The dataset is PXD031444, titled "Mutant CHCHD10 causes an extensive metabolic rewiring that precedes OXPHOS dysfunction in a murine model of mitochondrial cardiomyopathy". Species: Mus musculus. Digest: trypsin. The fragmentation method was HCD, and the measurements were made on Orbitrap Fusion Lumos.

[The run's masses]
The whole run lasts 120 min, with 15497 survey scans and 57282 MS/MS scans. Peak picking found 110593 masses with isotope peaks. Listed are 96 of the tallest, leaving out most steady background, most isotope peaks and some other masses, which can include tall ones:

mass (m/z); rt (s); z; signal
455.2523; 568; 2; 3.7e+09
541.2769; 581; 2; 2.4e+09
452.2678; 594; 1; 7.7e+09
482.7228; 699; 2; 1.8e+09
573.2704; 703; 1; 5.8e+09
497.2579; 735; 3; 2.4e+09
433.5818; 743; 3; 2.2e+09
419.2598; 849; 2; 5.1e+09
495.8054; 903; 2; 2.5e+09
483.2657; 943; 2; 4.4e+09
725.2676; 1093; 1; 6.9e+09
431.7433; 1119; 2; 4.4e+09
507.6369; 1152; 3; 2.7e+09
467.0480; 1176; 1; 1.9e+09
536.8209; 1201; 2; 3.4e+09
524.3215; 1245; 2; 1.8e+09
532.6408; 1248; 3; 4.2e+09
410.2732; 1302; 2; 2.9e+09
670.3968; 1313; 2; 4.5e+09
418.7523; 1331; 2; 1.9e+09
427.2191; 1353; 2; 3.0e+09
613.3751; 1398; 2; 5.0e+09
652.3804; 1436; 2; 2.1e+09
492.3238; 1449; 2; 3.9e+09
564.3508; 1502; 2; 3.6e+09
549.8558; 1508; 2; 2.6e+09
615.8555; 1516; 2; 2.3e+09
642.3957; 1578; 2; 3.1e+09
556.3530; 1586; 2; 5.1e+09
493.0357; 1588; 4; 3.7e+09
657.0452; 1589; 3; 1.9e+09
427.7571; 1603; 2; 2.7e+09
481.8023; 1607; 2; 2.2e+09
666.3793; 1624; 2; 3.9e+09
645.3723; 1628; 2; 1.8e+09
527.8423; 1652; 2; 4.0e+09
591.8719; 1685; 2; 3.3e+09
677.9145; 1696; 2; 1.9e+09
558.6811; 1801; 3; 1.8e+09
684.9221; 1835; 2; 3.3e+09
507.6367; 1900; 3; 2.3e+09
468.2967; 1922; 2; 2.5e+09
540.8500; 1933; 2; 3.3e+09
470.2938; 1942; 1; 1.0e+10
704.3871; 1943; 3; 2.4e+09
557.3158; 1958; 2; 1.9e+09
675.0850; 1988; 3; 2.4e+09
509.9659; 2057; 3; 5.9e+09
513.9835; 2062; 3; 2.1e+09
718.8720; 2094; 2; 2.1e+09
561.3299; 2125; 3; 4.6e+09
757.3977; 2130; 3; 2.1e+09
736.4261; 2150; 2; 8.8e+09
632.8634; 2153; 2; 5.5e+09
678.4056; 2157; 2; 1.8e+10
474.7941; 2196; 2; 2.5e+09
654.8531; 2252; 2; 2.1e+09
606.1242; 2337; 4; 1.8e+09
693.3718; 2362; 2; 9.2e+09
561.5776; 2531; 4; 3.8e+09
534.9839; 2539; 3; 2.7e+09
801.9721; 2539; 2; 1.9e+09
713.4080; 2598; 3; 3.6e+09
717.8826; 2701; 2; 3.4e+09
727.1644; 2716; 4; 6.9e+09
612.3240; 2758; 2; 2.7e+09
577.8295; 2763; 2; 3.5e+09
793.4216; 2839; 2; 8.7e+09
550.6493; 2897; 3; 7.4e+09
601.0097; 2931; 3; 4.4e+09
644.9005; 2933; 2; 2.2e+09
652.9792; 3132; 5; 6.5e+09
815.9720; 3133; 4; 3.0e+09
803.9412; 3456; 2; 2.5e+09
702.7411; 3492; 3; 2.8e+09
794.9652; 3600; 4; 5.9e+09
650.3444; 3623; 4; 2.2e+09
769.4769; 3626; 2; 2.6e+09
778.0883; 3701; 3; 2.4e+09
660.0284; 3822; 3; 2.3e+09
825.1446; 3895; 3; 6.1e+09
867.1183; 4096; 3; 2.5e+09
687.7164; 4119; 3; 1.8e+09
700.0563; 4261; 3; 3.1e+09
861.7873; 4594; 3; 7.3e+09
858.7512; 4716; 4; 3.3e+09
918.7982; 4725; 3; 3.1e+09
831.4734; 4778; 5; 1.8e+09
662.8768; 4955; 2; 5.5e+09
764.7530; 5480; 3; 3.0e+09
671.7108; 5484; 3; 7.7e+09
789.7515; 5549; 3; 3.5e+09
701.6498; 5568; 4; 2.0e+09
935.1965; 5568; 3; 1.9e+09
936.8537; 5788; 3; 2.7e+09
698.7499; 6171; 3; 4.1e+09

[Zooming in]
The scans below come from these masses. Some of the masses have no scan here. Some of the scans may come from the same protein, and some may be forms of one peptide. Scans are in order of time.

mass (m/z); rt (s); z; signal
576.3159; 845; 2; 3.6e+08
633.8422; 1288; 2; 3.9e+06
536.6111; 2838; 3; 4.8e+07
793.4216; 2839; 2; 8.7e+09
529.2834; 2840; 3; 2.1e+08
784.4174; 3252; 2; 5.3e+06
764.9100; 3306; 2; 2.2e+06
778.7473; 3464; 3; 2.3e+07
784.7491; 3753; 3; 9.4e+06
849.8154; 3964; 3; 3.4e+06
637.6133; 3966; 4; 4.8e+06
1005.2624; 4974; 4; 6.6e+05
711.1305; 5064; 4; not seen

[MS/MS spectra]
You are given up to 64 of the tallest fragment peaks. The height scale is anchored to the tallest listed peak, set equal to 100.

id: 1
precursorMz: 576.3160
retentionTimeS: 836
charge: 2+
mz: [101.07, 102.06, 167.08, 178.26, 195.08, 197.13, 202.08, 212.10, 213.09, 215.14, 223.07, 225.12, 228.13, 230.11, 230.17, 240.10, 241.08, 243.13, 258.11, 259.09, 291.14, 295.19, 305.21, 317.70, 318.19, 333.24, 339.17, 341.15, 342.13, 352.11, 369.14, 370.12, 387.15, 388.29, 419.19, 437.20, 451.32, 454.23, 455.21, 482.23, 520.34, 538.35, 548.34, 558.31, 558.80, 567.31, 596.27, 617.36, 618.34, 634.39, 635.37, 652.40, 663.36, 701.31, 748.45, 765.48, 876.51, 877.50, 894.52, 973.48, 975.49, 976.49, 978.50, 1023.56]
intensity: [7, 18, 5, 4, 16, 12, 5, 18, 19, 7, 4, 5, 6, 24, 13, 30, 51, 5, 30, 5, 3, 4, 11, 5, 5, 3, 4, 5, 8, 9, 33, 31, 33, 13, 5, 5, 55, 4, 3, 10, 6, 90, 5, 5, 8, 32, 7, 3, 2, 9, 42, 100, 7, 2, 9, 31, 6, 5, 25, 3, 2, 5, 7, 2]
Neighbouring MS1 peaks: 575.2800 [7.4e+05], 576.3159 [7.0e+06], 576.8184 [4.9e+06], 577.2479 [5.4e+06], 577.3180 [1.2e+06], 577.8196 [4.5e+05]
Annotated peaks: y1 (451.32), y2 (538.35), y3 (652.40), y4 (765.48), y5 (894.52), y6 (1023.56), b2 (258.11), b3 (387.15), b6 (701.31), y2-H2O (520.34), y3-H2O (634.39), y3-NH3 (635.37), y4-NH3 (748.45), y5-H2O (876.51), y5-NH3 (877.50), b2-H2O (240.10), b2-NH3 (241.08), b3-H2O (369.14), b3-NH3 (370.12), b4-H2O (482.23), b5-H2O (596.27), a1 (101.07), a2 (230.11), precursor-H2O++ (567.31), internal-NS (202.08), internal-EL-CO (215.14), internal-EL-H2O (225.12), internal-LN (228.13), internal-EL (243.13), internal-EE (259.09), imm. E (102.06), tag ion (305.21)
Ranked matches: {"QEELNSK[TMTpro]": "99%"}

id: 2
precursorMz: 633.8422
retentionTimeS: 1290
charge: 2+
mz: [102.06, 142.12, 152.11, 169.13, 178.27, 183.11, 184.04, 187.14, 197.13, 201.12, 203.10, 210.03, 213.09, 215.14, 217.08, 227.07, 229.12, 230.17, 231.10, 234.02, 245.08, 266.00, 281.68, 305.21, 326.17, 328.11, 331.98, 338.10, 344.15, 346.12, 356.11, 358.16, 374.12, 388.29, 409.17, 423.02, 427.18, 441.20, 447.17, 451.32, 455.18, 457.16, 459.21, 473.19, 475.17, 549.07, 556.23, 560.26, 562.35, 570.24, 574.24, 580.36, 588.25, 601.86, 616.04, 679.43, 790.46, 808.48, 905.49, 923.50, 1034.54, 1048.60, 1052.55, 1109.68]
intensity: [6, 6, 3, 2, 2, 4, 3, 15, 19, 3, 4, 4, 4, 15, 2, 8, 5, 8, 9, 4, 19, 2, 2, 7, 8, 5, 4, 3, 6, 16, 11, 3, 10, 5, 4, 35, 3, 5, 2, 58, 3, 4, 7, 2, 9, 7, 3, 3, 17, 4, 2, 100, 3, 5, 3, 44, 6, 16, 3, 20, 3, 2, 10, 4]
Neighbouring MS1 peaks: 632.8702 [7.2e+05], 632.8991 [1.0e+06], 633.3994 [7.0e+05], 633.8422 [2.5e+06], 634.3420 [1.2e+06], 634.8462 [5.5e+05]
Annotated peaks: y1 (451.32), y2 (580.36), y3 (679.43), y4 (808.48), y5 (923.50), y6 (1052.55), b2 (215.14), b4 (459.21), b5 (588.25), y2-H2O (562.35), y4-H2O (790.46), y5-H2O (905.49), y6-H2O (1034.54), b2-H2O (197.13), b3-H2O (326.17), b4-H2O (441.20), b5-H2O (570.24), a2 (187.14), a5 (560.26), internal-EV-CO (201.12), internal-TE-CO (203.10), internal-TE-H2O (213.09), internal-ED-CO (217.08), internal-ED-H2O (227.07), internal-EV (229.12), internal-TE (231.10), internal-ED (245.08), internal-TED-H2O (328.11), internal-DEV (344.15), internal-TED (346.12), internal-EDE-H2O (356.11), internal-EVE (358.16), internal-EDE (374.12), internal-EDEV (473.19), internal-TEDE (475.17), imm. E (102.06), tag ion (305.21)
Ranked matches: {"LTEDEVEK[TMTpro]": "99%"}

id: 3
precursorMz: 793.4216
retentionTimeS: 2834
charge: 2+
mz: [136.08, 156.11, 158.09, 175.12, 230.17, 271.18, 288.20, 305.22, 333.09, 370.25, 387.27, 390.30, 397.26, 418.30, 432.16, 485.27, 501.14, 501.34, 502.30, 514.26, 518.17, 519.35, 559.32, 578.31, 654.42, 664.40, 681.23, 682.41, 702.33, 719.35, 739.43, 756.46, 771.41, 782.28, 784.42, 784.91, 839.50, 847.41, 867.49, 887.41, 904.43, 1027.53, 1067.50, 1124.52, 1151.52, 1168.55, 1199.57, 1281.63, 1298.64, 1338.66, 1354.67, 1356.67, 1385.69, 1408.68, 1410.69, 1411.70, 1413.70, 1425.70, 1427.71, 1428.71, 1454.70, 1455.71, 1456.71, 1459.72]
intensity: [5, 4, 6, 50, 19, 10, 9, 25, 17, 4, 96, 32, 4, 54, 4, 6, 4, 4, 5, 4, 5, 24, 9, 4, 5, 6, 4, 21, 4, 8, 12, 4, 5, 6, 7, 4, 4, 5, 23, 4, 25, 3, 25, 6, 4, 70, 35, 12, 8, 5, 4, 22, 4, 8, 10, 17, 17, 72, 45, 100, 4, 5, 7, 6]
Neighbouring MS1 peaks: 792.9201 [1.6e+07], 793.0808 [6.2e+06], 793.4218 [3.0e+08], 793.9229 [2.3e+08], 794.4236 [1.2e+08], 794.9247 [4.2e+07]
Annotated peaks: y1 (175.12), y2 (288.20), y3 (387.27), y4 (502.30), y5 (559.32), y6 (719.35), y7 (847.41), y8 (904.43), y9 (1067.50), y10 (1168.55), b1 (418.30), b2 (519.35), b3 (682.41), b4 (739.43), b5 (867.49), b6 (1027.53), b8 (1199.57), b9 (1298.64), y1-NH3 (158.09), y2-NH3 (271.18), y3-NH3 (370.25), y4-NH3 (485.27), y6-NH3 (702.33), y8-NH3 (887.41), y10-NH3 (1151.52), b2-H2O (501.34), b3-H2O (664.40), a1 (390.30), a3 (654.42), a5 (839.50), precursor-H2O++ (784.42), precursor-NH3++ (784.91), internal-C[Carbamidomethyl]GD (333.09), internal-C[Carbamidomethyl]GDV (432.16), imm. Y (136.08), tag ion (305.22)
Ranked matches: {"[TMTpro]-ITYGQC[Carbamidomethyl]GDVLR": "99%"}

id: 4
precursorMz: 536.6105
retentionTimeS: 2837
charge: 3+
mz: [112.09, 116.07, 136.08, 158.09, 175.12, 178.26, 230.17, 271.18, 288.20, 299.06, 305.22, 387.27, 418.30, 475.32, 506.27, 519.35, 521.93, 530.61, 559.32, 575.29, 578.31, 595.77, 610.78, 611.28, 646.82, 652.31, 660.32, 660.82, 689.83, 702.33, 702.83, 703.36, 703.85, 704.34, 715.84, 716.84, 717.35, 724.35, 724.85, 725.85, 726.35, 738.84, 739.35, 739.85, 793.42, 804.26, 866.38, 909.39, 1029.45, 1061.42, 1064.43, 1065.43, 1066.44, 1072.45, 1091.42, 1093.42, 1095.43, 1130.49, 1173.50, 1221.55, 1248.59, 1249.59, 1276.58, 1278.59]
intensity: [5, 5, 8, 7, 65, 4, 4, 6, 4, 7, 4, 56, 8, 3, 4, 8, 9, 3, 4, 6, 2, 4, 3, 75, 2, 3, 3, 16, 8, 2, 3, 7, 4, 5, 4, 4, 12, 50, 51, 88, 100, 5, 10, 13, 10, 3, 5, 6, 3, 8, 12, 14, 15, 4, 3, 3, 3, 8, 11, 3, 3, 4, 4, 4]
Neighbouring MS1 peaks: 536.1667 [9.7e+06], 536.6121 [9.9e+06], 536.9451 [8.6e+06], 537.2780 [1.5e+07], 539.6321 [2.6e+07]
Against scan 3, this peptide measures about 21.98 Da heavier. Shared peaks include that scan's b1, b2, y1, y2 and y3. Shifted by that mass: that scan's b8 to 1221.55.
Annotated peaks: y1 (175.12), y2 (288.20), y3 (387.27), y10++ (595.77), b1 (418.30), b2 (519.35), b8 (1221.55), y1-NH3 (158.09), y2-NH3 (271.18), y4-H2O (506.27), y8-NH3 (909.39), y9-NH3 (1072.45), y10-NH3 (1173.50), precursor-H2O+++ (530.61), imm. R-NH3 (112.09), imm. Y (136.08), tag ion (305.22)
Ranked matches: {"[TMTpro]-ITYGQC[Carbamidomethyl]GDVLR plus a sodium ion in place of a proton (+21.982 Da), site not determined": "90%"}

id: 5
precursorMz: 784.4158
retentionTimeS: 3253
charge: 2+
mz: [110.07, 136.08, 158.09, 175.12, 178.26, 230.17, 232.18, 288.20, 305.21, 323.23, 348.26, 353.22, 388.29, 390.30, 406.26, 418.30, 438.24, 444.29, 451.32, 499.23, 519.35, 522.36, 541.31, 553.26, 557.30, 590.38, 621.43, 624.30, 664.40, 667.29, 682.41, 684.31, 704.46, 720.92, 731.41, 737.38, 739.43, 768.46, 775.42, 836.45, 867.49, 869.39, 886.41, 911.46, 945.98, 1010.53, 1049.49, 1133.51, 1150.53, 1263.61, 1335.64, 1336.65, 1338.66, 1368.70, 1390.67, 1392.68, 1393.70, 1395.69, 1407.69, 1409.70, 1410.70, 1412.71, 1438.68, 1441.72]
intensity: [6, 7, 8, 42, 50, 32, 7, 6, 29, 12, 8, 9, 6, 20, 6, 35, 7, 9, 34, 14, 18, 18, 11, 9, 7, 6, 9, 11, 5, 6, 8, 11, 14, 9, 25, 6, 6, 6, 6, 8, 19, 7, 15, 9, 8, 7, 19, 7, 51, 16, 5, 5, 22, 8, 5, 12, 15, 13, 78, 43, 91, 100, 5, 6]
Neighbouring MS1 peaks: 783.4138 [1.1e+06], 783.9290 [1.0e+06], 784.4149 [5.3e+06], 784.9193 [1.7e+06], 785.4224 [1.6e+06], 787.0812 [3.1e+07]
Relative to scan 3, the neutral mass is about 18.01 Da lighter. Recurring here: that scan's b1, b2, b3, b4, b5, y1 and y2. Moved by the same mass: scan 3's y5 to 541.31, y8 to 886.41, y9 to 1049.49, y10 to 1150.53.
Annotated peaks: y1 (175.12), y2 (288.20), y5 (541.31), y8 (886.41), y9 (1049.49), y10 (1150.53), b1 (418.30), b2 (519.35), b3 (682.41), b4 (739.43), b5 (867.49), b10 (1393.70), y1-NH3 (158.09), y6-NH3 (684.31), y8-NH3 (869.39), y10-NH3 (1133.51), b3-H2O (664.40), a1 (390.30), imm. Y (136.08), tag ion (305.21)
Ranked matches: {"[TMTpro]-ITYGQC[Carbamidomethyl]GD[Dehydrated]VLR": "85%"}

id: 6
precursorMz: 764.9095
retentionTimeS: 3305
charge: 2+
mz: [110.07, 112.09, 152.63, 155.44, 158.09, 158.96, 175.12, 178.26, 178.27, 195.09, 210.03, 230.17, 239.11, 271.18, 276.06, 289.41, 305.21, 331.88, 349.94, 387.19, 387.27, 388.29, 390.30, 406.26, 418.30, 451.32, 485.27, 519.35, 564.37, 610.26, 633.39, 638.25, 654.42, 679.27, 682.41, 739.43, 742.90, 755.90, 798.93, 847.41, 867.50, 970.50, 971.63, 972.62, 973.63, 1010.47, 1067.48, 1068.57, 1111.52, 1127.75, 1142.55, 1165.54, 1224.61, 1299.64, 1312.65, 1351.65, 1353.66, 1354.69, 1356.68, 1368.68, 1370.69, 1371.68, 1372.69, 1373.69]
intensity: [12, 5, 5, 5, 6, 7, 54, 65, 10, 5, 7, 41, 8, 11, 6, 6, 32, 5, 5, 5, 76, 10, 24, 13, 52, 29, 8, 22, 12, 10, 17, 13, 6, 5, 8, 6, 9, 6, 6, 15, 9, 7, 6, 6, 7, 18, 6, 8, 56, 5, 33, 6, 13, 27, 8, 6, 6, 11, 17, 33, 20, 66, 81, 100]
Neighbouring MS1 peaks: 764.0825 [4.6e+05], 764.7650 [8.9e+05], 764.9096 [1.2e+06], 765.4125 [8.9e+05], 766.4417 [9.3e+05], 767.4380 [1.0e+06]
Against scan 3, this peptide measures about 57.02 Da lighter. The peaks in common include scan 3's b1, b2, b3, b4, b5, y1 and y3. Moved by the same mass: that scan's b6 to 970.50, b8 to 1142.55, y8 to 847.41, y9 to 1010.47, y10 to 1111.52.
Annotated peaks: y1 (175.12), y3 (387.27), y8 (847.41), y9 (1010.47), y10 (1111.52), b1 (418.30), b2 (519.35), b3 (682.41), b4 (739.43), b5 (867.50), b6 (970.50), b8 (1142.55), b10 (1354.69), y1-NH3 (158.09), y2-NH3 (271.18), y4-NH3 (485.27), a1 (390.30), a3 (654.42), precursor-H2O++ (755.90), internal-CGD (276.06), imm. R-NH3 (112.09), tag ion (305.21)
Ranked matches: {"[TMTpro]-ITYGQCGDVLR": "99%"}

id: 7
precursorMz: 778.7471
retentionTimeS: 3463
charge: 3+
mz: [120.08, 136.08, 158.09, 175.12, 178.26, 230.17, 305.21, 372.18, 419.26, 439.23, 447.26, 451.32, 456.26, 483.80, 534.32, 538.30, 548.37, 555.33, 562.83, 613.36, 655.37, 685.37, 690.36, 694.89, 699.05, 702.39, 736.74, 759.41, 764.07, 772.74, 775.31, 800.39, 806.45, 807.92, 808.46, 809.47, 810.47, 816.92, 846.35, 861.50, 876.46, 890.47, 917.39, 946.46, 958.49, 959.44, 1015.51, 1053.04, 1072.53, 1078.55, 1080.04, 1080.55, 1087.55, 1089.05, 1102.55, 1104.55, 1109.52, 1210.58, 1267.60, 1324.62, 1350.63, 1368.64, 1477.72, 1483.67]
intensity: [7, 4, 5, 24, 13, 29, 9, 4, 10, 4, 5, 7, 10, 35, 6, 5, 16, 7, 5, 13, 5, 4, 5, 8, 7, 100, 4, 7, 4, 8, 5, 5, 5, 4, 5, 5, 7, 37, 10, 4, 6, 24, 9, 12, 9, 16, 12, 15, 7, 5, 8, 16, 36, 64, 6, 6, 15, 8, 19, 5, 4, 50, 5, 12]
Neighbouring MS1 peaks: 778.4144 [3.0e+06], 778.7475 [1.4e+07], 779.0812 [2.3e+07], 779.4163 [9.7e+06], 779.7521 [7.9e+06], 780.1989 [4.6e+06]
Annotated peaks: y1 (175.12), y4 (456.26), y5 (555.33), y6 (702.39), y8 (946.46), y9 (1109.52), y10 (1210.58), y11 (1267.60), y12 (1368.64), y13 (1483.67), y14++ (958.49), b1 (419.26), b3++ (483.80), b4++ (534.32), b5++ (562.83), b6++ (613.36), b7++ (694.89), b8++ (759.41), b9++ (816.92), y1-NH3 (158.09), y4-NH3 (439.23), y5-NH3 (538.30), y6-NH3 (685.37), y7-NH3 (800.39), y12-H2O (1350.63), b9-H2O++ (807.92), b13-NH3++ (1015.51), precursor-H2O+++ (772.74), imm. F (120.08), imm. Y (136.08), tag ion (305.21)
Ranked matches: {"[TMTpro]-NK[TMTpro]DTGTYEDFVE[Dehydrated]GLR": "85%"}

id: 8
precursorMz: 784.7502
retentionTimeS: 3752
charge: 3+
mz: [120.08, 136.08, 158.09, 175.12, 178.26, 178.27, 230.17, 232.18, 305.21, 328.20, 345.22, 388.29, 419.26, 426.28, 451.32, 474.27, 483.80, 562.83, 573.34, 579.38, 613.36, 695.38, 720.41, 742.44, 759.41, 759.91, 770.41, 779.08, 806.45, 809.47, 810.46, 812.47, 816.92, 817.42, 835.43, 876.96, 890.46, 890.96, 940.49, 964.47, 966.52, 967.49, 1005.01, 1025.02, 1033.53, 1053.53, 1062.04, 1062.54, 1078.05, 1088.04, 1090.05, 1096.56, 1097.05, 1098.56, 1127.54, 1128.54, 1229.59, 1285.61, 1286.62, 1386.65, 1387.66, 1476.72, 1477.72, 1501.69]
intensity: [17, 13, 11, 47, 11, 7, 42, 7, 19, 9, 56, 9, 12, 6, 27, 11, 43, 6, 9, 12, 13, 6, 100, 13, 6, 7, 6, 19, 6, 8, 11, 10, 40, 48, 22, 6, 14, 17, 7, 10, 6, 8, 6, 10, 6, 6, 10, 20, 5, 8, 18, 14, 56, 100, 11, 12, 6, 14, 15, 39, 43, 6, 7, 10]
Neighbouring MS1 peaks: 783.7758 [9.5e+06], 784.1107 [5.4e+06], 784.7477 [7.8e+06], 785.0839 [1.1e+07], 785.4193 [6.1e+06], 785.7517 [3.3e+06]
Relative to scan 7, this peptide measures about 18.01 Da heavier. Recurring here: scan 7's b1, b3++, b5++, b6++, b8++, b9++ and y1. Moved by the same mass: scan 7's y4 to 474.27, y5 to 573.34, y6 to 720.41, y8 to 964.47, y9 to 1127.54.
Annotated peaks: y1 (175.12), y3 (345.22), y4 (474.27), y5 (573.34), y6 (720.41), y7 (835.43), y8 (964.47), y9 (1127.54), y11 (1285.61), y12 (1386.65), y13 (1501.69), y14++ (967.49), b1 (419.26), b2++ (426.28), b3++ (483.80), b5++ (562.83), b6++ (613.36), b8++ (759.41), b9++ (816.92), b10++ (890.46), y1-NH3 (158.09), y3-NH3 (328.20), y7-H2O (817.42), precursor-NH3+++ (779.08), imm. F (120.08), imm. Y (136.08), tag ion (305.21), b8++ isotope (759.91), b10++ isotope (890.96), y9 isotope (1128.54), y11 isotope (1286.62), y12 isotope (1387.66)
Ranked matches: {"[TMTpro]-NK[TMTpro]DTGTYEDFVEGLR": "99%"}

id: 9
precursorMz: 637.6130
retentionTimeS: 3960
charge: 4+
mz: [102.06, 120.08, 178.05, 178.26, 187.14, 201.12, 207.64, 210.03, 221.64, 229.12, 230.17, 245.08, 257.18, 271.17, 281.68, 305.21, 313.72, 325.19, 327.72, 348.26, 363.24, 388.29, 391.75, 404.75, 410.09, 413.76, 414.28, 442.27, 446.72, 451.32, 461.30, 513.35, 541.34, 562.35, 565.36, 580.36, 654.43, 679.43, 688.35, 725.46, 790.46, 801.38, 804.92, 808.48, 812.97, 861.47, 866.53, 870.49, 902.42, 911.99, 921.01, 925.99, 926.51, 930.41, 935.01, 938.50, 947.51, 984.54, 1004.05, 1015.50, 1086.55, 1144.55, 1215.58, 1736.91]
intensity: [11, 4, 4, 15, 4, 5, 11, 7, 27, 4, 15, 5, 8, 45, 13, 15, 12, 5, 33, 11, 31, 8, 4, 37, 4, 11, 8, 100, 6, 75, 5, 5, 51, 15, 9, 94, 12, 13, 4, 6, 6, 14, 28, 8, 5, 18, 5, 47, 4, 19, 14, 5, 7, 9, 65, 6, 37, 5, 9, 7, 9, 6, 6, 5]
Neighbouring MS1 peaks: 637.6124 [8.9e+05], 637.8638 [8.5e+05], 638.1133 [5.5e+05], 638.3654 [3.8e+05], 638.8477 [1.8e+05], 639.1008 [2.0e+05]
Relative to scan 2, this peptide measures about 1280.75 Da heavier. Shared peaks include scan 2's y1, y2, y3 and y4.
Annotated peaks: y1 (451.32), y2 (580.36), y3 (679.43), y4 (808.48), y11++ (804.92), y12++ (861.47), y13++ (911.99), y14++ (947.51), y15++ (1004.05), b1 (442.27), b1++ (221.64), b2 (541.34), b2++ (271.17), b3 (654.43), b3++ (327.72), b4 (725.46), b4++ (363.24), b5++ (413.76), b12++ (812.97), b13++ (870.49), b14++ (935.01), b15++ (984.54), y2-H2O (562.35), y2-H2O++ (281.68), y4-H2O (790.46), y14-H2O++ (938.50), b5-H2O++ (404.75), b6-H2O++ (461.30), b14-H2O++ (925.99), a1 (414.28), a2 (513.35), internal-EV-CO (201.12), internal-EV (229.12), internal-ED (245.08), imm. E (102.06), tag ion (305.21)
Ranked matches: {"[TMTpro]-HVLATLGERLTEDEVEK[TMTpro]": "99%"}

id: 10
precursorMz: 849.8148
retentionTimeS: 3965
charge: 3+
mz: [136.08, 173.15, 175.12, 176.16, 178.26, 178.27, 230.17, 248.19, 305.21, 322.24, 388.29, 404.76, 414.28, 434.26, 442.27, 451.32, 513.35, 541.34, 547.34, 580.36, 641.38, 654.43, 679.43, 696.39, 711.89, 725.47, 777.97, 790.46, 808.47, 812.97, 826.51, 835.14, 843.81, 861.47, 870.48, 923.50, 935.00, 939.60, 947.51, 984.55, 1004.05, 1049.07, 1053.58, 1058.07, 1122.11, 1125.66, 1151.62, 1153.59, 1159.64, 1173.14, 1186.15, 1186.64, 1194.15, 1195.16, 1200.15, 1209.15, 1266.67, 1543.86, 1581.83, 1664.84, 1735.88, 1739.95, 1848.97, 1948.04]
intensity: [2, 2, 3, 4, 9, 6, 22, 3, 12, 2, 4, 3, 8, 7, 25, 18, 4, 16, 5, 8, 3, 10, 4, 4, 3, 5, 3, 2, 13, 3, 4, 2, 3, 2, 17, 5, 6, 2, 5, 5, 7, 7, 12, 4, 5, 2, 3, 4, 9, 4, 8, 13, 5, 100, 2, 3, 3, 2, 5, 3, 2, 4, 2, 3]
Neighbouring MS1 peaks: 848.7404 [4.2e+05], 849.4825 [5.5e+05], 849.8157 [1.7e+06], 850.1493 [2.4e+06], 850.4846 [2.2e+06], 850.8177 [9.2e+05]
Same neutral mass as scan 9, in a different charge state and at about the same time. Shared peaks include that scan's b15++, y1, y2, y3, y4, y12++, y14++ and y15++.
Annotated peaks: y1 (451.32), y2 (580.36), y3 (679.43), y4 (808.47), y5 (923.50), y7 (1153.59), y8 (1266.67), y9++ (711.89), y12++ (861.47), y14++ (947.51), y15++ (1004.05), y16++ (1053.58), b1 (442.27), b2 (541.34), b3 (654.43), b4 (725.47), b5 (826.51), b6 (939.60), b8 (1125.66), b9++ (641.38), b12++ (812.97), b13 (1739.95), b13++ (870.48), b14++ (935.00), b15++ (984.55), b16++ (1049.07), y4-H2O (790.46), b5-H2O++ (404.76), a1 (414.28), a2 (513.35), precursor-H2O+++ (843.81), tag ion (305.21)
Ranked matches: {"[TMTpro]-HVLATLGERLTEDEVEK[TMTpro]": "99%"}

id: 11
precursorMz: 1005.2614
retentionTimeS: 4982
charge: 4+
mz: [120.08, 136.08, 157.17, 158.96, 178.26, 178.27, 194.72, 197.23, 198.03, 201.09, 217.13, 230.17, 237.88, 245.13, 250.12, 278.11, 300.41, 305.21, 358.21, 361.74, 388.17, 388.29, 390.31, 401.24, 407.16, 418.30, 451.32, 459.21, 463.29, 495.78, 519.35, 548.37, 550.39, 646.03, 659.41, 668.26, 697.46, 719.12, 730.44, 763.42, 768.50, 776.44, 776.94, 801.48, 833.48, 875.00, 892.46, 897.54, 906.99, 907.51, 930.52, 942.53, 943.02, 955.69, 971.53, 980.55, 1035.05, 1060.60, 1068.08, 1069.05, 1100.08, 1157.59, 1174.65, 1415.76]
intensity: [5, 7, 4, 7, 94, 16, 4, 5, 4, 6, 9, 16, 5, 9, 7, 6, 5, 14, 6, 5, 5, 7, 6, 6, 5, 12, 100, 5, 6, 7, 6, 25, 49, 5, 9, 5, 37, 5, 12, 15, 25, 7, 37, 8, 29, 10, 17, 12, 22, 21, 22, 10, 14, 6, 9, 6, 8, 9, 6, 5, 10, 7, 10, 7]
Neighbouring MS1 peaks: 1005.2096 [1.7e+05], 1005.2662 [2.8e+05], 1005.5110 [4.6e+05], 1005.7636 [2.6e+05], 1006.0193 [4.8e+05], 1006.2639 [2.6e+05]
Annotated peaks: y1 (451.32), y2 (550.39), y3 (697.46), y4 (768.50), y5 (897.54), y6 (1060.60), y7 (1174.65), b1 (418.30), b2 (519.35), b4 (763.42), b5 (892.46), b8++ (776.94), b9++ (833.48), b10++ (906.99), b11++ (942.53), b13++ (1035.05), a1 (390.31), internal-EA (201.09), internal-NY-CO (250.12), internal-NY (278.11), internal-C[Carbamidomethyl]IN (388.17), internal-NYE (407.16), imm. F (120.08), imm. Y (136.08), tag ion (305.21), b11++ isotope (943.02)
Ranked matches: {"[TMTpro]-LTEDEVEK[TMTpro]LM[Oxidation]AGQEDSNGC[Carbamidomethyl]INYEAFVK[TMTpro]": "99%"}

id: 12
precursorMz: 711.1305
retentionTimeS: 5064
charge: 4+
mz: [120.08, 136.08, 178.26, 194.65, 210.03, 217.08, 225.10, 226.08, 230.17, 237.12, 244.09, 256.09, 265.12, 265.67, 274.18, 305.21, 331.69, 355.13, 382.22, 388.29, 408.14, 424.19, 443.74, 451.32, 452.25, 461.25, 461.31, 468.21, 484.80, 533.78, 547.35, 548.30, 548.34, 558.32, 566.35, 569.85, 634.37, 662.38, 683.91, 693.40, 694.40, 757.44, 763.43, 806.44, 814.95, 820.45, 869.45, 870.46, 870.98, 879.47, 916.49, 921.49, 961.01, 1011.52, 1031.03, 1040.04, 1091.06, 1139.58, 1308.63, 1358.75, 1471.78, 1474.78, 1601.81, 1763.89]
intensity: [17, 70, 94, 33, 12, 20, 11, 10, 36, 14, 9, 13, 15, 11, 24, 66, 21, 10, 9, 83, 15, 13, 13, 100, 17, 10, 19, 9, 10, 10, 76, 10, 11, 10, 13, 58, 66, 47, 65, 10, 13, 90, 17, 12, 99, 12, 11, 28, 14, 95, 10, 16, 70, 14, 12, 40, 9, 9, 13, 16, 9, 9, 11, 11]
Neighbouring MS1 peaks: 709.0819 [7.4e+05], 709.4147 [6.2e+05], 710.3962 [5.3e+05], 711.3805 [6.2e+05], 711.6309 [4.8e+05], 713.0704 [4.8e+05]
Annotated peaks: y1 (451.32), y2 (566.35), y5++ (484.80), y7++ (569.85), y8++ (634.37), y9++ (683.91), y10++ (757.44), y11++ (814.95), y12++ (879.47), y13++ (961.01), y14++ (1011.52), y15++ (1040.04), b2 (547.35), b2++ (274.18), b3 (662.38), b3++ (331.69), b4 (763.43), b4++ (382.22), b5 (820.45), b6 (921.49), b6++ (461.25), y11-NH3++ (806.44), y12-H2O++ (870.46), y15-H2O++ (1031.03), b2-NH3++ (265.67), b6-H2O++ (452.25), b7-H2O++ (533.78), internal-DT (217.08), internal-TY-CO (237.12), internal-TY (265.12), internal-YED (408.14), imm. F (120.08), imm. Y (136.08), tag ion (305.21)
Ranked matches: {"NK[TMTpro]DTGTYEDFVEGLRVFDK[TMTpro]": "99%"}

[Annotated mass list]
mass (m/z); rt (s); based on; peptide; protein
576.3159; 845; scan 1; QEELNSK[TMTpro]; Myl3
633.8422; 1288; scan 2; LTEDEVEK[TMTpro]; Myl3
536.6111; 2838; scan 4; [TMTpro]-ITYGQC[Carbamidomethyl]GDVLR plus a sodium ion in place of a proton (+21.982 Da), site not determined; Myl3 (or a close relative)
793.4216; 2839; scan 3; [TMTpro]-ITYGQC[Carbamidomethyl]GDVLR; Myl3 (or a close relative)
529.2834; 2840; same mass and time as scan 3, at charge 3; [TMTpro]-ITYGQC[Carbamidomethyl]GDVLR; Myl3 (or a close relative)
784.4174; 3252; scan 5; [TMTpro]-ITYGQC[Carbamidomethyl]GD[Dehydrated]VLR; Myl3 (or a close relative)
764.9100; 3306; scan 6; [TMTpro]-ITYGQCGDVLR; Myl3 (or a close relative)
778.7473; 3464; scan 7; [TMTpro]-NK[TMTpro]DTGTYEDFVE[Dehydrated]GLR; Myl3
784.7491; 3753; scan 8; [TMTpro]-NK[TMTpro]DTGTYEDFVEGLR; Myl3
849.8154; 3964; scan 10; [TMTpro]-HVLATLGERLTEDEVEK[TMTpro]; Myl3
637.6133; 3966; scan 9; [TMTpro]-HVLATLGERLTEDEVEK[TMTpro]; Myl3
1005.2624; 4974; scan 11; [TMTpro]-LTEDEVEK[TMTpro]LM[Oxidation]AGQEDSNGC[Carbamidomethyl]INYEAFVK[TMTpro]; Myl3
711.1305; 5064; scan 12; NK[TMTpro]DTGTYEDFVEGLRVFDK[TMTpro]; Myl3

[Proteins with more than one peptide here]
- Scans 1, 2, 3, 4, 5, 6, 7, 8, 9, 10, 11 and 12: 7 peptides of Myosin light chain 3 (Myl3, P09542). These scans cover residues 80-90, 110-116, 133-151 and 164-199 of its 204 residues. 1 of the peptides could also come from a close relative.